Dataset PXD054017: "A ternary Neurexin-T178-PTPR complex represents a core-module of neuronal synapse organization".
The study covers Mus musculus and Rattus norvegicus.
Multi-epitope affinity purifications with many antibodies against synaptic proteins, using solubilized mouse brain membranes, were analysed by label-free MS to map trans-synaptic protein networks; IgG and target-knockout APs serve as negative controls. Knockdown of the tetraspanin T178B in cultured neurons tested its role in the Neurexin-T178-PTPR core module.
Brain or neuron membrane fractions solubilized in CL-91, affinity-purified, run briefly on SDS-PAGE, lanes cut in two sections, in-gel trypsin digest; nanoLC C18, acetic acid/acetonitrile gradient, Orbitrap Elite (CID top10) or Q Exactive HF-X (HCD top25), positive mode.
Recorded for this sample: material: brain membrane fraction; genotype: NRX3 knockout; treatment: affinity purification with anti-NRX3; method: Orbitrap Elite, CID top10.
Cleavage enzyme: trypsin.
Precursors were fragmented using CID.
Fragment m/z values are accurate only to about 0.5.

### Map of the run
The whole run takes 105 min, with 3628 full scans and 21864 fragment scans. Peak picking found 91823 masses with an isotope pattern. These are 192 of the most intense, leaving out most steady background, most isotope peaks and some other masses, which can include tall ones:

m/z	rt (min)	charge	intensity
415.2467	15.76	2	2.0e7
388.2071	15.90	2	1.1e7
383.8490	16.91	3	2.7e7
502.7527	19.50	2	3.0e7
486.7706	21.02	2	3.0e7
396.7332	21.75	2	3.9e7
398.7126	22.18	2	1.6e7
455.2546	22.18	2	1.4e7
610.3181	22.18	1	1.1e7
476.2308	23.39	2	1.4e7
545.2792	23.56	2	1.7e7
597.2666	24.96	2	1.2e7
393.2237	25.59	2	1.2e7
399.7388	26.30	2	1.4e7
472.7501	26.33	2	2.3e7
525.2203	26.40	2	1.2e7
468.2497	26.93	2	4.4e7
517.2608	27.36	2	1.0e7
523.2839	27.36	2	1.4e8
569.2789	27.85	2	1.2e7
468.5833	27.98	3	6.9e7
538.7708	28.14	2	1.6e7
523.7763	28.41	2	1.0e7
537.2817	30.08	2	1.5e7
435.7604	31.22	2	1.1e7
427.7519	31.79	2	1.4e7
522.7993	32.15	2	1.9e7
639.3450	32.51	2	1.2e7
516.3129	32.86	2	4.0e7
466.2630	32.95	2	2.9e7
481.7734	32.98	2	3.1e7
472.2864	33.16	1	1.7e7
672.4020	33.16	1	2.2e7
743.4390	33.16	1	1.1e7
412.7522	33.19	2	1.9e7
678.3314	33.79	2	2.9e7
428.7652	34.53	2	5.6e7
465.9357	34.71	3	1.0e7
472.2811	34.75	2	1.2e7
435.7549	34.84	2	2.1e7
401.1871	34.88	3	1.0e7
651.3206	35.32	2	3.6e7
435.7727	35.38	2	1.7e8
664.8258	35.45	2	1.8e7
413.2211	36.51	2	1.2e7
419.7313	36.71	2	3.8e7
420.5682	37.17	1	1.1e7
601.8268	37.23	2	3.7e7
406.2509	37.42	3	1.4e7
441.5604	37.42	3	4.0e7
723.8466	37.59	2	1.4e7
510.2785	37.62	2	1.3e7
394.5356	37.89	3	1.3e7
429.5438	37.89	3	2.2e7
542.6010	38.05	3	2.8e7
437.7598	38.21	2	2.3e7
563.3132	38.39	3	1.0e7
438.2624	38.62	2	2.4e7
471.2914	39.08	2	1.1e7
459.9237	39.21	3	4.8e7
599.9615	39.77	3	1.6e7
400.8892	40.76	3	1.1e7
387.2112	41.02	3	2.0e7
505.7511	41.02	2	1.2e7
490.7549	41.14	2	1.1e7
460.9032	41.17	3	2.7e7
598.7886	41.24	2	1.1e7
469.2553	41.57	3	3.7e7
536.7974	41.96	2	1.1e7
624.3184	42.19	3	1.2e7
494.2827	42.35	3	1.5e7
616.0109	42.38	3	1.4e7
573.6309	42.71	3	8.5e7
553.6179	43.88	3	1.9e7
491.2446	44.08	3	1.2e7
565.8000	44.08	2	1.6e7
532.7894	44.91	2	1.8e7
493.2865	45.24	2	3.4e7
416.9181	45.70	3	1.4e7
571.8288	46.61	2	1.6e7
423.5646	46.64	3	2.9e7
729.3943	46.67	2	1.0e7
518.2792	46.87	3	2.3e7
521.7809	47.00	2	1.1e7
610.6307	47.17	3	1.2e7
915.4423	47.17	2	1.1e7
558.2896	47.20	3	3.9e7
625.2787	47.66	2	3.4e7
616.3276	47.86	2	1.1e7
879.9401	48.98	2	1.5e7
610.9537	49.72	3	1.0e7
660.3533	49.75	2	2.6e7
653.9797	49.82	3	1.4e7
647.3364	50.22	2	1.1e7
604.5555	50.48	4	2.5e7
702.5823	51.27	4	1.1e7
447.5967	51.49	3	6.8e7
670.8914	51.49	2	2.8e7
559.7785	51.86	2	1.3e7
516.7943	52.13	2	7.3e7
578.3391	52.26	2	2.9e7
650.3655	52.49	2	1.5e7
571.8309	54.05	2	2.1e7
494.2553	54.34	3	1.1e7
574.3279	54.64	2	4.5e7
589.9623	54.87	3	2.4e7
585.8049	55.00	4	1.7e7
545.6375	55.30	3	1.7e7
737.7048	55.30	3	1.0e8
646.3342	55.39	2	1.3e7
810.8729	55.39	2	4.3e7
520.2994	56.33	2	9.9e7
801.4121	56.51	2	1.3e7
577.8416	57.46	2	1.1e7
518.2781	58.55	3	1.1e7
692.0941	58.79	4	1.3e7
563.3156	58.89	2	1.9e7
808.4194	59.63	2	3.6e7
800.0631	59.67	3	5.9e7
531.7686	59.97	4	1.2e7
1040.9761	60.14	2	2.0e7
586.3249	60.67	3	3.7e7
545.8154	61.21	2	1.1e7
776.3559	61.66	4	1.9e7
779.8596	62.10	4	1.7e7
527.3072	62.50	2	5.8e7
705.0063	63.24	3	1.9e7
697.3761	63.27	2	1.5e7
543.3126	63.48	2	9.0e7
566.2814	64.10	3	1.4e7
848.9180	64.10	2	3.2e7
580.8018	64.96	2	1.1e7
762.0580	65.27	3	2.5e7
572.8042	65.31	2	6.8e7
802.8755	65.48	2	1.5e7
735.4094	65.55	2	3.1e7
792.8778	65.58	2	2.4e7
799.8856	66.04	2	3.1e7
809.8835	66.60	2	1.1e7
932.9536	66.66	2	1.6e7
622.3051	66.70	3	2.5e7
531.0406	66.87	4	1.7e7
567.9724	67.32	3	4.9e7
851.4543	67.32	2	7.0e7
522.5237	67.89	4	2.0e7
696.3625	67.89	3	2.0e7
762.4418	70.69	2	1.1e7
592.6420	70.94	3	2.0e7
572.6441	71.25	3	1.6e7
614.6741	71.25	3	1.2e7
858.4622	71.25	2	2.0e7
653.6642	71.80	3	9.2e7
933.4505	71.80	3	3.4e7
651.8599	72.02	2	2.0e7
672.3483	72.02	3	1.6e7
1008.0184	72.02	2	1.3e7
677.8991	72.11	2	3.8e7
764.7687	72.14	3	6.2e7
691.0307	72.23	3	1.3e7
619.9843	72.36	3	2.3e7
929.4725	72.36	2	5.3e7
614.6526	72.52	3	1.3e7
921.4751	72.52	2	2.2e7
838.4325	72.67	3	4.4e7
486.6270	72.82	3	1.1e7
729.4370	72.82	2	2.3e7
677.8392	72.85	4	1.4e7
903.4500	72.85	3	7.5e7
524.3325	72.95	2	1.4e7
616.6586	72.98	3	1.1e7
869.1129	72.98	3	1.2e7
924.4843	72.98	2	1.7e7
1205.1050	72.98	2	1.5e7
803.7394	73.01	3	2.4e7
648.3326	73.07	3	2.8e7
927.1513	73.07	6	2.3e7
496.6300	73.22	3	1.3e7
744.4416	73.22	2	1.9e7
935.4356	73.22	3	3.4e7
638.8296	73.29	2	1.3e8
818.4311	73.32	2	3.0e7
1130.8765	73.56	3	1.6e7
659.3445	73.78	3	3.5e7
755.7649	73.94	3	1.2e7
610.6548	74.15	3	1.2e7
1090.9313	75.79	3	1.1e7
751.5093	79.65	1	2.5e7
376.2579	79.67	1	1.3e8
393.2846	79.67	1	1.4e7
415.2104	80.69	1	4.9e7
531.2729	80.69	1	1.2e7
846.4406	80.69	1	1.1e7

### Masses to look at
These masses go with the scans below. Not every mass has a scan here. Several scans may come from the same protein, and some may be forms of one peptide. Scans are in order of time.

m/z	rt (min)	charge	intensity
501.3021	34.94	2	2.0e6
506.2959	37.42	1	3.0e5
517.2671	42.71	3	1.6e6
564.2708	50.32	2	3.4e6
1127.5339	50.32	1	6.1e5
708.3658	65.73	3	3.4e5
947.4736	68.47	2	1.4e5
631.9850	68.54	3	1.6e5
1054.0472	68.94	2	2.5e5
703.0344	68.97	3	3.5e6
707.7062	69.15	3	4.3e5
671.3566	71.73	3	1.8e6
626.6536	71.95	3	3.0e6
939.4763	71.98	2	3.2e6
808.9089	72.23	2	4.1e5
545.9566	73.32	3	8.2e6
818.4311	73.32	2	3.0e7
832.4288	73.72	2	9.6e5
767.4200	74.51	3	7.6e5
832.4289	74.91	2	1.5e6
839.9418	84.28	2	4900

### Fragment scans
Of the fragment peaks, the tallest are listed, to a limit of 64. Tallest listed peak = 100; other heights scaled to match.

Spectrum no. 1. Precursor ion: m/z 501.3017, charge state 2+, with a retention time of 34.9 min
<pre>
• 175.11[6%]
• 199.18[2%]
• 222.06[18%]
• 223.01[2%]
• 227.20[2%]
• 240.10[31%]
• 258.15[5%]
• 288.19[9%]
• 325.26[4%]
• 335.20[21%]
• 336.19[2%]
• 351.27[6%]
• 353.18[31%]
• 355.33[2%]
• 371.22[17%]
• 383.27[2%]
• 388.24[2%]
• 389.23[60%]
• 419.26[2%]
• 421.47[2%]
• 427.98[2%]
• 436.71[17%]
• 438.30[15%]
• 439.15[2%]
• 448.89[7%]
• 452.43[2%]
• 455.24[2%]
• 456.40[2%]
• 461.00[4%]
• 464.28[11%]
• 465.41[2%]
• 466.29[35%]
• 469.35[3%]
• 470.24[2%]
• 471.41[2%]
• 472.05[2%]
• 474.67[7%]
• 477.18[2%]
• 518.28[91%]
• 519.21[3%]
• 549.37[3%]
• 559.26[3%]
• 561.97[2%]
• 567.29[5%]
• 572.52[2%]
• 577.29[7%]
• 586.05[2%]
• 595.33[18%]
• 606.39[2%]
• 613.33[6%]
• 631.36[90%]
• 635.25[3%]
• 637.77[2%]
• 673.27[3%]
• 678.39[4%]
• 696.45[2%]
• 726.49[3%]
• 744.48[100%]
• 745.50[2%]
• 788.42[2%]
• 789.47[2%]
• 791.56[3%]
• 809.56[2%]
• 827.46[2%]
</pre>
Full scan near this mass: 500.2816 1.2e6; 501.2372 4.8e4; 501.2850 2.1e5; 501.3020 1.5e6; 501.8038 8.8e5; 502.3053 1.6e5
Best match: EKLLETLR, secure
Source protein: Metal transporter CNNM1 (Cnnm1, Q0GA42, Mus musculus)
Peaks accounted for: 175.11 y1; 288.19 y2; 389.23 y3; 518.28 y4; 631.36 y5; 744.48 y6; 436.71 y7²⁺; 258.15 b2; 371.22 b3; 726.49 y6-H2O; 240.10 b2-H2O; 353.18 b3-H2O; 466.29 b4-H2O; 595.33 b5-H2O; 696.45 b6-H2O; 809.56 b7-H2O; 519.21 y4 13C; 745.50 y6 13C

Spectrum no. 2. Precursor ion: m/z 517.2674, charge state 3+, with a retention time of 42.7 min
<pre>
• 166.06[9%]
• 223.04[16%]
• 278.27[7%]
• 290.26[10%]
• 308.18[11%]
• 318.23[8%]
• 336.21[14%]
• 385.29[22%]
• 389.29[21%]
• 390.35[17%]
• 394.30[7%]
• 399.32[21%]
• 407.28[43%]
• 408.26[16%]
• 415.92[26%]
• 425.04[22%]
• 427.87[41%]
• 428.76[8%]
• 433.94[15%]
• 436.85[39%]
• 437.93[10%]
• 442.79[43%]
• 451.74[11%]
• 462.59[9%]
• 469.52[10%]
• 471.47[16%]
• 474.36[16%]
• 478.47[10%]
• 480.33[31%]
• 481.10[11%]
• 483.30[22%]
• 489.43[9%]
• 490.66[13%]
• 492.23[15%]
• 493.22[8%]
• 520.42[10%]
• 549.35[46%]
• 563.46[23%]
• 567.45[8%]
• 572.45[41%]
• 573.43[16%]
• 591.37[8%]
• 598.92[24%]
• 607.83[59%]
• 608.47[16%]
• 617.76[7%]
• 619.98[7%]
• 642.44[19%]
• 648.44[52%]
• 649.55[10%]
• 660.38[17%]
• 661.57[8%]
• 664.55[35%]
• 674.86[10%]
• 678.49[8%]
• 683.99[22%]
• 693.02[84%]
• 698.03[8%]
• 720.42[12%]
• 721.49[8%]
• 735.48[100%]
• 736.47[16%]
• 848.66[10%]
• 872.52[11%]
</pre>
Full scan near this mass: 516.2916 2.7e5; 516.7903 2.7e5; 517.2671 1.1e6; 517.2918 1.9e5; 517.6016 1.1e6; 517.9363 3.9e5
Best match: [Formyl]-HGLAIASHSVC[Carbamidomethyl]LTR, favoured
Source protein: Metal transporter CNNM1 (Cnnm1, Q0GA42, Mus musculus), if the peptide is right
Peaks accounted for: 389.29 y3; 549.35 y4; 648.44 y5; 735.48 y6; 872.52 y7; 436.85 y7²⁺; 480.33 y8²⁺; 572.45 y10²⁺; 607.83 y11²⁺; 664.55 y12²⁺; 693.02 y13²⁺; 166.06 b1; 336.21 b3; 407.28 b4; 520.42 b5; 591.37 b6; 678.49 b7; 451.74 b9²⁺; 318.23 b3-H2O; 660.38 b7-H2O; 442.79 b9-H2O²⁺; 308.18 a3; 649.55 y5 13C; 661.57 b7-H2O 13C; 736.47 y6 13C

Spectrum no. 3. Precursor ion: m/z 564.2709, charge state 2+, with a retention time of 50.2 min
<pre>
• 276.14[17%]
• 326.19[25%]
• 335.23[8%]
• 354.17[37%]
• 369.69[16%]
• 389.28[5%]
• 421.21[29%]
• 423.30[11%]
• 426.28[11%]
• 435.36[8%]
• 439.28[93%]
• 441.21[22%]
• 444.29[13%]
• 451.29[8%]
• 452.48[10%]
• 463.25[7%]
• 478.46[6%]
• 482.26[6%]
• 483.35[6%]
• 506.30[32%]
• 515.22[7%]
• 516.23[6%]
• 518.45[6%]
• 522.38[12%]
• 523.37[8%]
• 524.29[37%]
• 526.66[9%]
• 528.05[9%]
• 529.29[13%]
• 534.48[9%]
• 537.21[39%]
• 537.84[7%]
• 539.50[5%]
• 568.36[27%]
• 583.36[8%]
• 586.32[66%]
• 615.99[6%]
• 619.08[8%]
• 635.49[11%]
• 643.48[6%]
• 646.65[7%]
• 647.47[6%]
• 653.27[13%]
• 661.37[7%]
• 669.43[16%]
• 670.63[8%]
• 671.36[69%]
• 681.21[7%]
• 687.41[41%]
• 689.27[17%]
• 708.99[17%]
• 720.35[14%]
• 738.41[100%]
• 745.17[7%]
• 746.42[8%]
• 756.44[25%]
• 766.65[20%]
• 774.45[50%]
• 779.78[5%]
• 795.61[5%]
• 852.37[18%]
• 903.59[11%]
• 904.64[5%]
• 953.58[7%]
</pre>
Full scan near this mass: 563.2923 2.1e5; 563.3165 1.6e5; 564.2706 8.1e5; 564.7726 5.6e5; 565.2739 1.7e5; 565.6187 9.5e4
Best match: [Gln->pyro-Glu]-QEISTFYTR, secure
Source protein: Metal transporter CNNM1 (Cnnm1, Q0GA42, Mus musculus)
Peaks accounted for: 276.14 y2; 439.28 y3; 586.32 y4; 687.41 y5; 774.45 y6; 444.29 y7²⁺; 354.17 b3; 441.21 b4; 689.27 b6; 852.37 b7; 953.58 b8; 421.21 y3-H2O; 423.30 b4-H2O; 524.29 b5-H2O; 671.36 b6-H2O; 326.19 a3; 661.37 a6

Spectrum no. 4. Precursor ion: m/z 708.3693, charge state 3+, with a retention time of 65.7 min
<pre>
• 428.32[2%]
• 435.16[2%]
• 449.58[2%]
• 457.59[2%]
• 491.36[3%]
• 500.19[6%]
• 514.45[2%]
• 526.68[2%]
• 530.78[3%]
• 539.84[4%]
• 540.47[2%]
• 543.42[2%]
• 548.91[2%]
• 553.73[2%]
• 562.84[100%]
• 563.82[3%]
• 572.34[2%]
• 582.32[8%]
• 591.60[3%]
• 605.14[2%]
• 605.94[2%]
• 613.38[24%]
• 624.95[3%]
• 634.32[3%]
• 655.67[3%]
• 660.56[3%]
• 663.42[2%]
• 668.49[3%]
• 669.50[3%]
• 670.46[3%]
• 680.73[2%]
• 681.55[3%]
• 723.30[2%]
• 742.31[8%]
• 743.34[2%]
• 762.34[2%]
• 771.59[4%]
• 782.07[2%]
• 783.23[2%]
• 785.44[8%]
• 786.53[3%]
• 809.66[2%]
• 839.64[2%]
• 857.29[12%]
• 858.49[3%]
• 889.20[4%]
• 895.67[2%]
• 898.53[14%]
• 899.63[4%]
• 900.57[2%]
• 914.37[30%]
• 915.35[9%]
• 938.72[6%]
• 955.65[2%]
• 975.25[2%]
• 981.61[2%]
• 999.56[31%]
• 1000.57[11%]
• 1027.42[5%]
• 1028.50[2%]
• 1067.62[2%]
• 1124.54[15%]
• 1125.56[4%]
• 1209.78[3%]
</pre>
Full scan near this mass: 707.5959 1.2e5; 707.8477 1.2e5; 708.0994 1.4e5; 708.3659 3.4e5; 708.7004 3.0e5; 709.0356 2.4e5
Best match: TKVVEEVLTPLGDC[Carbamidomethyl]FM[Oxidation]LR, secure
Source protein: Metal transporter CNNM1 (Cnnm1, Q0GA42, Mus musculus)
Peaks accounted for: 435.16 y3; 582.32 y4; 742.31 y5; 857.29 y6; 914.37 y7; 1027.42 y8; 1124.54 y9; 562.84 y9²⁺; 613.38 y10²⁺; 428.32 b4; 785.44 b7; 898.53 b8; 999.56 b9; 548.91 b10²⁺; 1209.78 b11; 743.34 y5 13C; 786.53 b7 13C; 899.63 b8 13C; 915.35 y7 13C; 1000.57 b9 13C; 1028.50 y8 13C; 1125.56 y9 13C

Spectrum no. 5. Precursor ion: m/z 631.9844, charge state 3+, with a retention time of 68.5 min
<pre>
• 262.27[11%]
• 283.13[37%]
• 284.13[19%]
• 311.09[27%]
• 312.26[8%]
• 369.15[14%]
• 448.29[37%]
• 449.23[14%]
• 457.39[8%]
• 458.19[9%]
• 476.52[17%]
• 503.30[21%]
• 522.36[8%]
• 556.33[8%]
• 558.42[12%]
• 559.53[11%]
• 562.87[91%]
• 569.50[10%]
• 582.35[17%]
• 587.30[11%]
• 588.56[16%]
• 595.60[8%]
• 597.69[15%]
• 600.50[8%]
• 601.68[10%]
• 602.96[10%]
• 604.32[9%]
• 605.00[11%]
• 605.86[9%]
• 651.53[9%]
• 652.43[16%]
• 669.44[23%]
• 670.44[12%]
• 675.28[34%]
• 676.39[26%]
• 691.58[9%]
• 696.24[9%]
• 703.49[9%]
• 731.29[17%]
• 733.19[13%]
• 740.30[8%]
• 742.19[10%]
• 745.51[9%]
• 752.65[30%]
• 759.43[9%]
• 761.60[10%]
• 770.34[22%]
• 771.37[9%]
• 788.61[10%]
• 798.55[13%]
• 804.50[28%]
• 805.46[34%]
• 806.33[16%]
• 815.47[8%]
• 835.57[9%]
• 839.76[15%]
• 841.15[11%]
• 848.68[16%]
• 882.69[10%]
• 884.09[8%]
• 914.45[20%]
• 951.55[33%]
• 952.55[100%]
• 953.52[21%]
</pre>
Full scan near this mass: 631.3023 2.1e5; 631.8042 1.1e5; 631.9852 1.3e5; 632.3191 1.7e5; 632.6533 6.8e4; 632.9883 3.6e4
Relative to scan 4, the neutral mass is about 229.15 Da lighter. Recurring here: that scan's y4, y5, y7 and y9²⁺. Shifted by that mass: scan 4's b7 to 556.33 (b5 here), b8 to 669.44 (b6 here), b9 to 770.34 (b7 here).
Best match: VVEEVLTPLGDC[Carbamidomethyl]FM[Oxidation]LR, secure
Source protein: Metal transporter CNNM1 (Cnnm1, Q0GA42, Mus musculus)
Peaks accounted for: 582.35 y4; 742.19 y5; 914.45 y7; 562.87 y9²⁺; 848.68 y14²⁺; 457.39 b4; 556.33 b5; 669.44 b6; 770.34 b7; 670.44 b6 13C; 771.37 b7 13C

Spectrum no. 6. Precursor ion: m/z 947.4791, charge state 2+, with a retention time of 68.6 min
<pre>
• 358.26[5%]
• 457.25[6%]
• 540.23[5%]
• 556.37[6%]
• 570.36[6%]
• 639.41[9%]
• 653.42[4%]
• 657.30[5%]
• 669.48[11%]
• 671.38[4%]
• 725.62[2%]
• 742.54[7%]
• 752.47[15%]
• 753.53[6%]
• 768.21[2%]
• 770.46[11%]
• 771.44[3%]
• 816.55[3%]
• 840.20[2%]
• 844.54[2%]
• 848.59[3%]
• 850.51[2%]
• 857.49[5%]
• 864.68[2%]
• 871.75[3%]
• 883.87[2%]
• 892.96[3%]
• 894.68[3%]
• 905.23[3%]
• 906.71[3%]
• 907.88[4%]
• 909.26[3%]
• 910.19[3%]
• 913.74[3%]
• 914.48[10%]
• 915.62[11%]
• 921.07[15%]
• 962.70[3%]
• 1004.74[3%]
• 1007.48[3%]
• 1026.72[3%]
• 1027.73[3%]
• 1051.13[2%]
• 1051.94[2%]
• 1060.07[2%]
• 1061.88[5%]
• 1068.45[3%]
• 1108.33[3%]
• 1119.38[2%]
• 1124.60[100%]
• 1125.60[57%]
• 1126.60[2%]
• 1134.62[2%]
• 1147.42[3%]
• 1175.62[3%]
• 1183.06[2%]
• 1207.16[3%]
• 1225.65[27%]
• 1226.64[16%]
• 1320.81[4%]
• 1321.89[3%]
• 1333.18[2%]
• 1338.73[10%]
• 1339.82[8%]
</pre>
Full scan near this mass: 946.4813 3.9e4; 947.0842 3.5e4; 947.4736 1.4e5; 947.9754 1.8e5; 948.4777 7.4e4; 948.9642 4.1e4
The same neutral mass as scan 5, in a different charge state and at about the same time. The peaks in common include that scan's b4, b5, b6, b7 and y7.
Best match: VVEEVLTPLGDC[Carbamidomethyl]FM[Oxidation]LR, secure
Source protein: Metal transporter CNNM1 (Cnnm1, Q0GA42, Mus musculus)
Peaks accounted for: 857.49 y6; 914.48 y7; 1124.60 y9; 1225.65 y10; 1338.73 y11; 457.25 b4; 556.37 b5; 669.48 b6; 770.46 b7; 1320.81 y11-H2O; 752.47 b7-H2O; 962.70 b9-H2O; 1134.62 b11-H2O; 753.53 b7-H2O 13C; 771.44 b7 13C; 1125.60 y9 13C; 1226.64 y10 13C; 1321.89 y11-H2O 13C; 1339.82 y11 13C

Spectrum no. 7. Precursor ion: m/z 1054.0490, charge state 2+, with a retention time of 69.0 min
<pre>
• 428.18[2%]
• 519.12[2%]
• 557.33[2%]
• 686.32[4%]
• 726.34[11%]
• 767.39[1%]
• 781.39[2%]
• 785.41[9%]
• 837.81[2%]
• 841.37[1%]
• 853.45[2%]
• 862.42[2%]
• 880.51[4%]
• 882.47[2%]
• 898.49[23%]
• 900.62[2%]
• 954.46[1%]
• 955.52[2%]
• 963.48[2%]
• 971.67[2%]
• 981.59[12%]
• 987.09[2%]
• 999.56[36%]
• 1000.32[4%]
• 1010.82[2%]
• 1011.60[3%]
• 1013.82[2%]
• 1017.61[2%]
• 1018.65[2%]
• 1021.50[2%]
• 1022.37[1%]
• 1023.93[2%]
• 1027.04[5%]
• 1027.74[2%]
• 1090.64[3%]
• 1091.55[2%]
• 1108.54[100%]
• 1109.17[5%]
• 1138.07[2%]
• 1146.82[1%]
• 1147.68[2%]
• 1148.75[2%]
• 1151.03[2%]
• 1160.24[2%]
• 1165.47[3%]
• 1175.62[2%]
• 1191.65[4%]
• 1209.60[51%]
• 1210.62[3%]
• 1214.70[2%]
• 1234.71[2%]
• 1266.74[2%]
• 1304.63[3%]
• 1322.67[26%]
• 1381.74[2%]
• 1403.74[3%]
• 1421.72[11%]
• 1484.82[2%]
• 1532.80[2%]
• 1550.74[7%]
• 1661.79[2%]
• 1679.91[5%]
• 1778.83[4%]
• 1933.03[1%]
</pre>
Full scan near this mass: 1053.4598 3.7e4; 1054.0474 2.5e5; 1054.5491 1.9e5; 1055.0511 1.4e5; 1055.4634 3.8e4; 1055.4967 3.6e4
Relative to scan 4, the neutral mass is about 16.00 Da lighter. Shared peaks include that scan's b7 and b9. Shifted by that mass: that scan's y5 to 726.34, y6 to 841.37, y8 to 1011.60, y9 to 1108.54.
Best match: TKVVEEVLTPLGDC[Carbamidomethyl]FMLR, secure
Source protein: Metal transporter CNNM1 (Cnnm1, Q0GA42, Mus musculus)
Peaks accounted for: 726.34 y5; 841.37 y6; 1011.60 y8; 1108.54 y9; 1209.60 y10; 1322.67 y11; 1421.72 y12; 1550.74 y13; 1679.91 y14; 1778.83 y15; 557.33 b5; 686.32 b6; 785.41 b7; 999.56 b9; 1266.74 b12; 1381.74 b13; 1090.64 y9-H2O; 1304.63 y11-H2O; 1403.74 y12-H2O; 880.51 b8-H2O; 981.59 b9-H2O; 898.49 b8 or y7; 1210.62 y10 13C

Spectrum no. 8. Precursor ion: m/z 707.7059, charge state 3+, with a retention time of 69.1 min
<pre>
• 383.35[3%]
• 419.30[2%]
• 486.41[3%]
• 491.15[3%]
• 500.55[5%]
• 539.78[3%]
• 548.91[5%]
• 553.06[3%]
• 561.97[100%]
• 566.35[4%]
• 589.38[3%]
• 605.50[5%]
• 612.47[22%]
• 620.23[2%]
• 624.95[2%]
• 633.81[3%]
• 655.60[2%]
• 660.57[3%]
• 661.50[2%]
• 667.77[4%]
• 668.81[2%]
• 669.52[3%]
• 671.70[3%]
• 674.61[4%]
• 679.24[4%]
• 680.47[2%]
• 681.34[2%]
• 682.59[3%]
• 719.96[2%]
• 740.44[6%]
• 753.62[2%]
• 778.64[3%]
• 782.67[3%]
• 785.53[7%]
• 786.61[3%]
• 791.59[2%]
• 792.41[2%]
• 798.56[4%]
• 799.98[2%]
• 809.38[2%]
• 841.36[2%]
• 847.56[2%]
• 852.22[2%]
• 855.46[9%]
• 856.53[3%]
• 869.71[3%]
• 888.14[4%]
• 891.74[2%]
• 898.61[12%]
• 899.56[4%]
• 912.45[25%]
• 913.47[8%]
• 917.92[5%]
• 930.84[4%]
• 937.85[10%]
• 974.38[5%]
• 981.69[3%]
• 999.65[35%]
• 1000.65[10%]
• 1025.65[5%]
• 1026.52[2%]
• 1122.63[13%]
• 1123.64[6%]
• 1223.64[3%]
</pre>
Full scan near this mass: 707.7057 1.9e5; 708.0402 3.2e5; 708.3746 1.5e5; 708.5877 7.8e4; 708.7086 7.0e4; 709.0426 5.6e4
Against scan 7, this peptide measures about 14.01 Da heavier. Recurring here: scan 7's b7 and b9. Moved by the same mass: that scan's y5 to 740.44, y6 to 855.46, y8 to 1025.65, y9 to 1122.63, y10 to 1223.64.
Best match: TKVVEEVLTPLGDC[Propionamide]FMLR, probable
Source protein: Metal transporter CNNM1 (Cnnm1, Q0GA42, Mus musculus)
Peaks accounted for: 419.30 y3; 566.35 y4; 740.44 y5; 855.46 y6; 912.45 y7; 1025.65 y8; 1122.63 y9; 561.97 y9²⁺; 1223.64 y10; 612.47 y10²⁺; 847.56 y14²⁺; 785.53 b7; 898.61 b8; 999.65 b9; 548.91 b10²⁺; 605.50 b11²⁺; 937.85 y16-H2O²⁺ or y16-NH3²⁺; 786.61 b7 13C; 856.53 y6 13C; 899.56 b8 13C; 913.47 y7 13C; 1000.65 b9 13C; 1026.52 y8 13C; 1123.64 y9 13C

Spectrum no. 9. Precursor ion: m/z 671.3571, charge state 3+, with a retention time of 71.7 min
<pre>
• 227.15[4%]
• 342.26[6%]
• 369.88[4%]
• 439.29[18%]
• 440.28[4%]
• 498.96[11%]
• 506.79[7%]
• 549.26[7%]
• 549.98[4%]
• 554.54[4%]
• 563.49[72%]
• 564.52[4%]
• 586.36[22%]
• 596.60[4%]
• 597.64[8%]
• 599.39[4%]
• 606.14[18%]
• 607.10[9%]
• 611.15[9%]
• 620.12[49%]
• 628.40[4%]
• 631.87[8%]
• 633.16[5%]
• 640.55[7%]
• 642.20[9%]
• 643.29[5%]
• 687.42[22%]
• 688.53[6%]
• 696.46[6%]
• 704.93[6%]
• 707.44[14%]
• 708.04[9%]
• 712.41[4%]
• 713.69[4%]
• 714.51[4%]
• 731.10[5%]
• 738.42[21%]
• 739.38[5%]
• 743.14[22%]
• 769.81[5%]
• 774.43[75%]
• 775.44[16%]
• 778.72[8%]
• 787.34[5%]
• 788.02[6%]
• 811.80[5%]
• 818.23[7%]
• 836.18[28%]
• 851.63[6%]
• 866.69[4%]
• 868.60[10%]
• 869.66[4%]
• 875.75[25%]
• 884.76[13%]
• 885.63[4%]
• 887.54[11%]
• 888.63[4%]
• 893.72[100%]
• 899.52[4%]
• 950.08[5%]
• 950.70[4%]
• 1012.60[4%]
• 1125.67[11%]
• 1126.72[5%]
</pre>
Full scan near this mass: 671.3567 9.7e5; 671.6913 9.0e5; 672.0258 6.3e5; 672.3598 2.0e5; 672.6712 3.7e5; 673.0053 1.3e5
Relative to scan 3, the neutral mass is about 884.52 Da heavier. Recurring here: that scan's y3, y4, y5 and y6.
Best match: LLDWALRQEISTFYTR, secure
Source protein: Metal transporter CNNM1 (Cnnm1, Q0GA42, Mus musculus)
Peaks accounted for: 439.29 y3; 586.36 y4; 687.42 y5; 774.43 y6; 887.54 y7; 707.44 y11²⁺; 743.14 y12²⁺; 836.18 y13²⁺; 893.72 y14²⁺; 950.08 y15²⁺; 227.15 b2; 342.26 b3; 599.39 b5; 712.41 b6; 868.60 b7; 498.96 b8²⁺; 1125.67 b9; 563.49 b9²⁺; 620.12 b10²⁺; 851.63 b7-NH3; 611.15 b10-H2O²⁺; 440.28 y3 13C; 688.53 y5 13C; 775.44 y6 13C; 869.66 b7 13C; 888.63 y7 13C; 1126.72 b9 13C

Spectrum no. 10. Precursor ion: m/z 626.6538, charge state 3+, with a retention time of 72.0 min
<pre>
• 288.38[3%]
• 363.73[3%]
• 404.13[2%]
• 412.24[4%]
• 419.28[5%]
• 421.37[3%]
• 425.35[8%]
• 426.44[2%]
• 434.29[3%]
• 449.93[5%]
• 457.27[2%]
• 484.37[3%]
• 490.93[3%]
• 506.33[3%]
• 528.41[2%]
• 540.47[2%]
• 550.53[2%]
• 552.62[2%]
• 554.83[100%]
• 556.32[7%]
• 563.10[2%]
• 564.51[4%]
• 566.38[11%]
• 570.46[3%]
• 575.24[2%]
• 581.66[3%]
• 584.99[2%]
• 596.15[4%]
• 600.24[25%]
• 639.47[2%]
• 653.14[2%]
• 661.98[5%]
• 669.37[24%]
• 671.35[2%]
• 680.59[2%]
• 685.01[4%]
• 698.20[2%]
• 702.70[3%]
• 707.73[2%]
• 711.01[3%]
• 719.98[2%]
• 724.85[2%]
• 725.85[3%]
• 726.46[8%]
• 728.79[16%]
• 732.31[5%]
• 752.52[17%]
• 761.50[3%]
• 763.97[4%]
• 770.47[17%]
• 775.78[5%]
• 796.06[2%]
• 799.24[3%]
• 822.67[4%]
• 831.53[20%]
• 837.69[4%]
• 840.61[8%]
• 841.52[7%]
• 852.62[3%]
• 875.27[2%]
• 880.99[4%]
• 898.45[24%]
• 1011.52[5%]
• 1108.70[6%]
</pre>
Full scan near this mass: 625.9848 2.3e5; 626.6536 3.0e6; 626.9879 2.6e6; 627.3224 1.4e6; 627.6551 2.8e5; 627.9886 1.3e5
Against scan 5, the neutral mass is about 15.99 Da lighter. Shared peaks include scan 5's b4, b5, b6 and b7. Shifted by that mass, divided by the ion's charge: scan 5's y4 to 566.38, y5 to 726.46, y7 to 898.45, y9²⁺ to 554.83, y14²⁺ to 840.61.
Best match: VVEEVLTPLGDC[Carbamidomethyl]FMLR, secure
Source protein: Metal transporter CNNM1 (Cnnm1, Q0GA42, Mus musculus)
Peaks accounted for: 288.38 y2; 419.28 y3; 566.38 y4; 726.46 y5; 363.73 y5²⁺; 898.45 y7; 1011.52 y8; 506.33 y8²⁺; 1108.70 y9; 554.83 y9²⁺; 661.98 y11²⁺; 840.61 y14²⁺; 457.27 b4; 556.32 b5; 669.37 b6; 770.47 b7; 434.29 b8²⁺; 490.93 b9²⁺; 796.06 b14²⁺; 831.53 y14-H2O²⁺; 752.52 b7-H2O

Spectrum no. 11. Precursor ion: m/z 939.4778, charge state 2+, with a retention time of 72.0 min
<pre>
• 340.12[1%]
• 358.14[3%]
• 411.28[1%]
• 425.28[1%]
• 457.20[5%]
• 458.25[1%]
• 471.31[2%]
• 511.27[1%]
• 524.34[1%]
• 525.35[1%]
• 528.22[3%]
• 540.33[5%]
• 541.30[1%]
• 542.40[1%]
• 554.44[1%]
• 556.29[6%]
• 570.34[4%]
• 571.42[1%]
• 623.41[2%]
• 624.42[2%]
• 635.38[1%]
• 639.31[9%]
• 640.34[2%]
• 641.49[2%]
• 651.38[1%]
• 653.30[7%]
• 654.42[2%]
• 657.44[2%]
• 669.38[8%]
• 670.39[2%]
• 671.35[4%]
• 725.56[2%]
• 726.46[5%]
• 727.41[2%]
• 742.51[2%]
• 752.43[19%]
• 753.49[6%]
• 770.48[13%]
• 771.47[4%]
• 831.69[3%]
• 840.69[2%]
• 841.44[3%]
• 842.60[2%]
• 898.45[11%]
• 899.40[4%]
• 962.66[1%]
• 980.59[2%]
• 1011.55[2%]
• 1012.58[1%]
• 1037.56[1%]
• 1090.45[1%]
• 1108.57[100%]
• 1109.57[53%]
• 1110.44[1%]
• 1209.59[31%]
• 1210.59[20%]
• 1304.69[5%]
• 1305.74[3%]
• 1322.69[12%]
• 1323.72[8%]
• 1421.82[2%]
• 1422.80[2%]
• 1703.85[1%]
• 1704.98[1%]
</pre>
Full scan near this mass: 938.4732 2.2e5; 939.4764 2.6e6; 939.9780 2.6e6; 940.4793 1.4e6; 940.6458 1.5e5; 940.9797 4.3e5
Same neutral mass as scan 10, in a different charge state and at about the same time. Shared peaks include scan 10's b4, b5, b6, b7, y5, y7, y8 and y9.
Best match: VVEEVLTPLGDC[Carbamidomethyl]FMLR, secure
Source protein: Metal transporter CNNM1 (Cnnm1, Q0GA42, Mus musculus)
Peaks accounted for: 726.46 y5; 841.44 y6; 898.45 y7; 1011.55 y8; 1108.57 y9; 1209.59 y10; 1322.69 y11; 1421.82 y12; 457.20 b4; 556.29 b5; 669.38 b6; 770.48 b7; 980.59 b9; 1703.85 b15; 1304.69 y11-H2O; 752.43 b7-H2O; 528.22 a5; 641.49 a6; 458.25 b4 13C; 670.39 b6 13C; 727.41 y5 13C; 753.49 b7-H2O 13C; 771.47 b7 13C; 842.60 y6 13C; 899.40 y7 13C; 1012.58 y8 13C; 1109.57 y9 13C; 1210.59 y10 13C; 1323.72 y11 13C; 1422.80 y12 13C; 1704.98 b15 13C

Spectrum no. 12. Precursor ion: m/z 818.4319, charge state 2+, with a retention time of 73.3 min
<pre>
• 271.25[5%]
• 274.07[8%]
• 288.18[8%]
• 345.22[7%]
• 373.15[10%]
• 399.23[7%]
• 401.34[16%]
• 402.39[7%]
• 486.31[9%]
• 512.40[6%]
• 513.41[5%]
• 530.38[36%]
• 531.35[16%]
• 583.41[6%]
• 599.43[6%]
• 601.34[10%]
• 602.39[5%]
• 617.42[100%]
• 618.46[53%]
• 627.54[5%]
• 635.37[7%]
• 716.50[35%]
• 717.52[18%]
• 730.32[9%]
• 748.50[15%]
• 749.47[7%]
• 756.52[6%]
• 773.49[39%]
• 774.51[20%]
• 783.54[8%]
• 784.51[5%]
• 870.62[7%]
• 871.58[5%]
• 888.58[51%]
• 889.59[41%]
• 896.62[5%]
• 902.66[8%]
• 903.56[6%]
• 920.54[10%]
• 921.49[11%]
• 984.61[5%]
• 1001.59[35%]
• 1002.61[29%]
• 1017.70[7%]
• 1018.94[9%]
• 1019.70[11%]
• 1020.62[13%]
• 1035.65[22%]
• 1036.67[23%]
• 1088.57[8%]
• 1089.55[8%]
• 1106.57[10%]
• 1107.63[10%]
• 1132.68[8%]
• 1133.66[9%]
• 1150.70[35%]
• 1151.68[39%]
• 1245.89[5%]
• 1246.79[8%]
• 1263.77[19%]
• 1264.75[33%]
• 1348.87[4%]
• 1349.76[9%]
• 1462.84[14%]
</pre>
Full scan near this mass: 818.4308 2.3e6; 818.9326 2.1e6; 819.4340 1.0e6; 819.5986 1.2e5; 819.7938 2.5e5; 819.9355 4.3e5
Best match: SDAVLDFATVSEILR, secure
Source protein: Metal transporter CNNM1 (Cnnm1, Q0GA42, Mus musculus)
Peaks accounted for: 288.18 y2; 401.34 y3; 530.38 y4; 617.42 y5; 716.50 y6; 888.58 y8; 1035.65 y9; 1150.70 y10; 1263.77 y11; 274.07 b3; 373.15 b4; 486.31 b5; 601.34 b6; 748.50 b7; 920.54 b9; 1019.70 b10; 1106.57 b11; 1348.87 b13; 271.25 y2-NH3; 512.40 y4-H2O; 599.43 y5-H2O; 870.62 y8-H2O; 1017.70 y9-H2O; 1132.68 y10-H2O; 1133.66 y10-NH3; 1245.89 y11-H2O; 1246.79 y11-NH3; 583.41 b6-H2O; 730.32 b7-H2O; 1001.59 b10-H2O; 1088.57 b11-H2O; 345.22 a4; 531.35 y4 13C; 602.39 b6 13C; 618.46 y5 13C; 717.52 y6 13C; 749.47 b7 13C

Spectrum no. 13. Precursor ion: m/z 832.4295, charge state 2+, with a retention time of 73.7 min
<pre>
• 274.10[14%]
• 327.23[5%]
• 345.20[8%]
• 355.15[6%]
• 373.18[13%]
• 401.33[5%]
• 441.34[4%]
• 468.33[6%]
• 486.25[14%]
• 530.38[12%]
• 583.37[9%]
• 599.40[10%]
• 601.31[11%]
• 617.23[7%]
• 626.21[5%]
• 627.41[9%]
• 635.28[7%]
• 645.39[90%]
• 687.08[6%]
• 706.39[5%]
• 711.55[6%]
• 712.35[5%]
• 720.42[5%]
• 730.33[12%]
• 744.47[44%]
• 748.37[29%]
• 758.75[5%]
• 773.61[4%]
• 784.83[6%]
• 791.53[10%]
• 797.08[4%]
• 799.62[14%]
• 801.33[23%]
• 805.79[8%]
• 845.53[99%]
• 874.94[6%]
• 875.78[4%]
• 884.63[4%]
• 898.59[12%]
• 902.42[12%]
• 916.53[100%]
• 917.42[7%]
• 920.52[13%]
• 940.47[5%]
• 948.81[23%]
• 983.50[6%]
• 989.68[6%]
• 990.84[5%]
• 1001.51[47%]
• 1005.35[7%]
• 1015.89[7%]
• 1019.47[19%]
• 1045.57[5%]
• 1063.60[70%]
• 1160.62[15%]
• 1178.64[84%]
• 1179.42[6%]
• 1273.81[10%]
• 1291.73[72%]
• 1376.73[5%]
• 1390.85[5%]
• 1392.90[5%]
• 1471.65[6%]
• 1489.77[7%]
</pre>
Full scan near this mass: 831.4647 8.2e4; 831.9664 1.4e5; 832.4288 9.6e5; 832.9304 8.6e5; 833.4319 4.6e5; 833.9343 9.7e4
Relative to scan 12, the neutral mass is about 28.00 Da heavier. Shared peaks include that scan's b4, b5, b6, b7, b9, b10, y3 and y4. Moved by the same mass: that scan's b13 to 1376.73, y5 to 645.39, y6 to 744.47, y8 to 916.53, y9 to 1063.60.
Best match: SDAVLDFATVS[Formyl]EILR, probable
Source protein: Metal transporter CNNM1 (Cnnm1, Q0GA42, Mus musculus)
Peaks accounted for: 401.33 y3; 530.38 y4; 645.39 y5; 744.47 y6; 845.53 y7; 916.53 y8; 1063.60 y9; 1178.64 y10; 1291.73 y11; 1390.85 y12; 274.10 b3; 373.18 b4; 486.25 b5; 601.31 b6; 748.37 b7; 920.52 b9; 1019.47 b10; 1376.73 b13; 1489.77 b14; 627.41 y5-H2O; 898.59 y8-H2O; 1045.57 y9-H2O; 1160.62 y10-H2O; 1273.81 y11-H2O; 355.15 b4-H2O; 468.33 b5-H2O; 583.37 b6-H2O; 730.33 b7-H2O; 801.33 b8-H2O; 902.42 b9-H2O; 1001.51 b10-H2O; 345.20 a4; 720.42 a7; 917.42 y8 13C

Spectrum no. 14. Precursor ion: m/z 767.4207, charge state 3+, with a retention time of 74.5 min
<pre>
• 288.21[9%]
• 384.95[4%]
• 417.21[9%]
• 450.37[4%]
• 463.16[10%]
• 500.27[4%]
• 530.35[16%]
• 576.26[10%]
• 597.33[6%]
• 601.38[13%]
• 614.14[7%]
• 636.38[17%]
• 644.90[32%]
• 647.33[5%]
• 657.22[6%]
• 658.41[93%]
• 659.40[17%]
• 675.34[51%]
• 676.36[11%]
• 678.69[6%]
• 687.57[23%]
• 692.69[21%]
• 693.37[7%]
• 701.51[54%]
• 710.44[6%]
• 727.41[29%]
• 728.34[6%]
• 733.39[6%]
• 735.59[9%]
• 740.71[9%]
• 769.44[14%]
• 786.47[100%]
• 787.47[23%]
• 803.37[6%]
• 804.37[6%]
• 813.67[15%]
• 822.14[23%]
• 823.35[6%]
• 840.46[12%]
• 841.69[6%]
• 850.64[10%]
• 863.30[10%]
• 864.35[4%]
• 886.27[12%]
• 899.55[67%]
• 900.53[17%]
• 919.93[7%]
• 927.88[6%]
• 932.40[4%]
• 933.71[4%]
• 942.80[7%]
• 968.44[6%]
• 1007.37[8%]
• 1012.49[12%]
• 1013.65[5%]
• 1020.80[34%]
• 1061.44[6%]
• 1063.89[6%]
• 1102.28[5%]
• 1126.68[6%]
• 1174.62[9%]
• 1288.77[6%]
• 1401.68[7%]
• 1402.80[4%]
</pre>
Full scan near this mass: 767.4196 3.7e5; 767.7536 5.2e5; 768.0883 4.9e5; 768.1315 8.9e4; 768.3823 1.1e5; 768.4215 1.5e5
Best match: PYSDLVKEELNIIQGALELR, secure
Source protein: Metal transporter CNNM1 (Cnnm1, Q0GA42, Mus musculus)
Peaks accounted for: 288.21 y2; 417.21 y3; 530.35 y4; 601.38 y5; 658.41 y6; 786.47 y7; 899.55 y8; 450.37 y8²⁺; 1012.49 y9; 1126.68 y10; 813.67 y14²⁺; 863.30 y15²⁺; 1020.80 y18²⁺; 1102.28 y19²⁺; 463.16 b4; 576.26 b5; 675.34 b6; 803.37 b7; 932.40 b8; 1061.44 b9; 1174.62 b10; 1288.77 b11; 644.90 b11²⁺; 1401.68 b12; 701.51 b12²⁺; 822.14 b14²⁺; 850.64 b15²⁺; 886.27 b16²⁺; 942.80 b17²⁺; 1007.37 b18²⁺; 1063.89 b19²⁺; 769.44 y7-NH3; 933.71 b17-H2O²⁺; 647.33 a6; 659.40 y6 13C; 676.36 b6 13C; 787.47 y7 13C; 900.53 y8 13C; 1013.65 y9 13C; 1402.80 b12 13C

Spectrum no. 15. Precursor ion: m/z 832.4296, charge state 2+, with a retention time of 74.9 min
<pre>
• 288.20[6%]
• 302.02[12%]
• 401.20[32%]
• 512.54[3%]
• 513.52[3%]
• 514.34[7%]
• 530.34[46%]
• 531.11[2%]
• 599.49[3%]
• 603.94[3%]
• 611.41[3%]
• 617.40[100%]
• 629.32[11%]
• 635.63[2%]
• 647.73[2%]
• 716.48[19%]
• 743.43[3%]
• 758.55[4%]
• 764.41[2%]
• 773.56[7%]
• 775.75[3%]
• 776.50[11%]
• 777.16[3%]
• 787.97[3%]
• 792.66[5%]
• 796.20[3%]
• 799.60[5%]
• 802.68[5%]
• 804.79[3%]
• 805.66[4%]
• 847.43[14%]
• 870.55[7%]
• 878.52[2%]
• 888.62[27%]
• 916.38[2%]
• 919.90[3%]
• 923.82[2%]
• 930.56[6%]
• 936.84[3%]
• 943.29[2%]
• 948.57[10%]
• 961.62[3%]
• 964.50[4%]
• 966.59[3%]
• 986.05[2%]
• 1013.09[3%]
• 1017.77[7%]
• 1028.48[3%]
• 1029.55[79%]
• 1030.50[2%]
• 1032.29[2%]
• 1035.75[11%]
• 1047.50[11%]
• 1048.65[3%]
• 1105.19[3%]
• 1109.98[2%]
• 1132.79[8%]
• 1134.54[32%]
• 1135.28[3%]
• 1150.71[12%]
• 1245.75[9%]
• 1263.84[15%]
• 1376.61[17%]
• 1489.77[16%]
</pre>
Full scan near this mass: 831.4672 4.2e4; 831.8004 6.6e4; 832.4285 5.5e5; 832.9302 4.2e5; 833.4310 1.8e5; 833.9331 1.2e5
Same precursor as scan 13. A modification may sit on another residue here, which would move the fragments between the two sites. Shared peaks include scan 13's b13, b14 and y4.
Best match: [Formyl]-SDAVLDFATVSEILR, probable
Source protein: Metal transporter CNNM1 (Cnnm1, Q0GA42, Mus musculus)
Peaks accounted for: 288.20 y2; 530.34 y4; 617.40 y5; 716.48 y6; 888.62 y8; 1035.75 y9; 1150.71 y10; 1263.84 y11; 302.02 b3; 514.34 b5; 629.32 b6; 776.50 b7; 847.43 b8; 948.57 b9; 1047.50 b10; 1134.54 b11; 1376.61 b13; 1489.77 b14; 599.49 y5-H2O; 799.60 y7-H2O; 870.55 y8-H2O; 1132.79 y10-H2O; 611.41 b6-H2O; 930.56 b9-H2O; 1029.55 b10-H2O; 401.20 b4 or y3; 1245.75 y11-H2O or b12-H2O; 1030.50 b10-H2O 13C; 1048.65 b10 13C

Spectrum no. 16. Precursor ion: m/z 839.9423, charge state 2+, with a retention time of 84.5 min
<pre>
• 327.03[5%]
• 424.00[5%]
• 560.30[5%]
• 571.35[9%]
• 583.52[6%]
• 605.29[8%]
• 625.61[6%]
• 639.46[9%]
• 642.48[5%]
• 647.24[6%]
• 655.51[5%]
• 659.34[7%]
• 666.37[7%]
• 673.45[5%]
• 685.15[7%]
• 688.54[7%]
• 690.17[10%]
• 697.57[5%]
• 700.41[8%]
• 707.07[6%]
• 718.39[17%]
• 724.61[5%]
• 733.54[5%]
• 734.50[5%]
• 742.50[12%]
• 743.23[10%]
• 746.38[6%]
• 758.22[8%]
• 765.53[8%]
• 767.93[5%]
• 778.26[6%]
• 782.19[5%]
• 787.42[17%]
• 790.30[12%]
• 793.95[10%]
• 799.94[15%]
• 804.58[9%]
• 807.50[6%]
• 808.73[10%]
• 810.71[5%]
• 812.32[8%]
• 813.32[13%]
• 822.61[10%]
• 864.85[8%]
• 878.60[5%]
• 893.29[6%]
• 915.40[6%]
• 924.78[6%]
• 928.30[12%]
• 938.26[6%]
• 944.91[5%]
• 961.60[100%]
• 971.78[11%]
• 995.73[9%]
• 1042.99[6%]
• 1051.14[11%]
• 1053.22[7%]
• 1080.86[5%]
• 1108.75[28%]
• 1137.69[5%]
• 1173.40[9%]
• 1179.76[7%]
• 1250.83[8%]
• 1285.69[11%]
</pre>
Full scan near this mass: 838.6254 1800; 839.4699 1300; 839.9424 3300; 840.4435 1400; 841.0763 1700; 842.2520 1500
Best match: LLMAAAFPVC[Carbamidomethyl]YPLGR, secure
Source protein: Metal transporter CNNM1 (Cnnm1, Q0GA42, Mus musculus)
Peaks accounted for: 605.29 y5; 765.53 y6; 961.60 y8; 1108.75 y9; 1179.76 y10; 1250.83 y11; 571.35 b6; 718.39 b7; 700.41 b7-H2O

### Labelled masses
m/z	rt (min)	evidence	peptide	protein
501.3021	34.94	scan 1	EKLLETLR	Cnnm1
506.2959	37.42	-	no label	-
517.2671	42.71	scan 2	[Formyl]-HGLAIASHSVC[Carbamidomethyl]LTR (uncertain)	Cnnm1, if the peptide is right
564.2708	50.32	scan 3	[Gln->pyro-Glu]-QEISTFYTR	Cnnm1
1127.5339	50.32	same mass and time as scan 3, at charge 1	[Gln->pyro-Glu]-QEISTFYTR	Cnnm1
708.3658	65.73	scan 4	TKVVEEVLTPLGDC[Carbamidomethyl]FM[Oxidation]LR	Cnnm1
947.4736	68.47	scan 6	VVEEVLTPLGDC[Carbamidomethyl]FM[Oxidation]LR	Cnnm1
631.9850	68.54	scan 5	VVEEVLTPLGDC[Carbamidomethyl]FM[Oxidation]LR	Cnnm1
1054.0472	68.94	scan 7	TKVVEEVLTPLGDC[Carbamidomethyl]FMLR	Cnnm1
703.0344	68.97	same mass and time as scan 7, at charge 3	TKVVEEVLTPLGDC[Carbamidomethyl]FMLR	Cnnm1
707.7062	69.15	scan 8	TKVVEEVLTPLGDC[Propionamide]FMLR	Cnnm1
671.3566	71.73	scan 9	LLDWALRQEISTFYTR	Cnnm1
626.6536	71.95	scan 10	VVEEVLTPLGDC[Carbamidomethyl]FMLR	Cnnm1
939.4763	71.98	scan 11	VVEEVLTPLGDC[Carbamidomethyl]FMLR	Cnnm1
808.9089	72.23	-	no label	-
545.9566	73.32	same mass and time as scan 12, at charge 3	SDAVLDFATVSEILR	Cnnm1
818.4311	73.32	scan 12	SDAVLDFATVSEILR	Cnnm1
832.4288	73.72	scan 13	SDAVLDFATVS[Formyl]EILR	Cnnm1
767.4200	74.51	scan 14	PYSDLVKEELNIIQGALELR	Cnnm1
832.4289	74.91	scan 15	[Formyl]-SDAVLDFATVSEILR	Cnnm1
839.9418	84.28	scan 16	LLMAAAFPVC[Carbamidomethyl]YPLGR	Cnnm1

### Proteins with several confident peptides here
- Scans 1, 3, 4, 5, 6, 7, 8, 9, 10, 11, 12, 13, 14, 15 and 16: 8 peptides of Metal transporter CNNM1 (Cnnm1, Q0GA42, Mus musculus). These scans cover residues 364-402 and 406-458 of its 951 residues. Scan 2 may belong here too.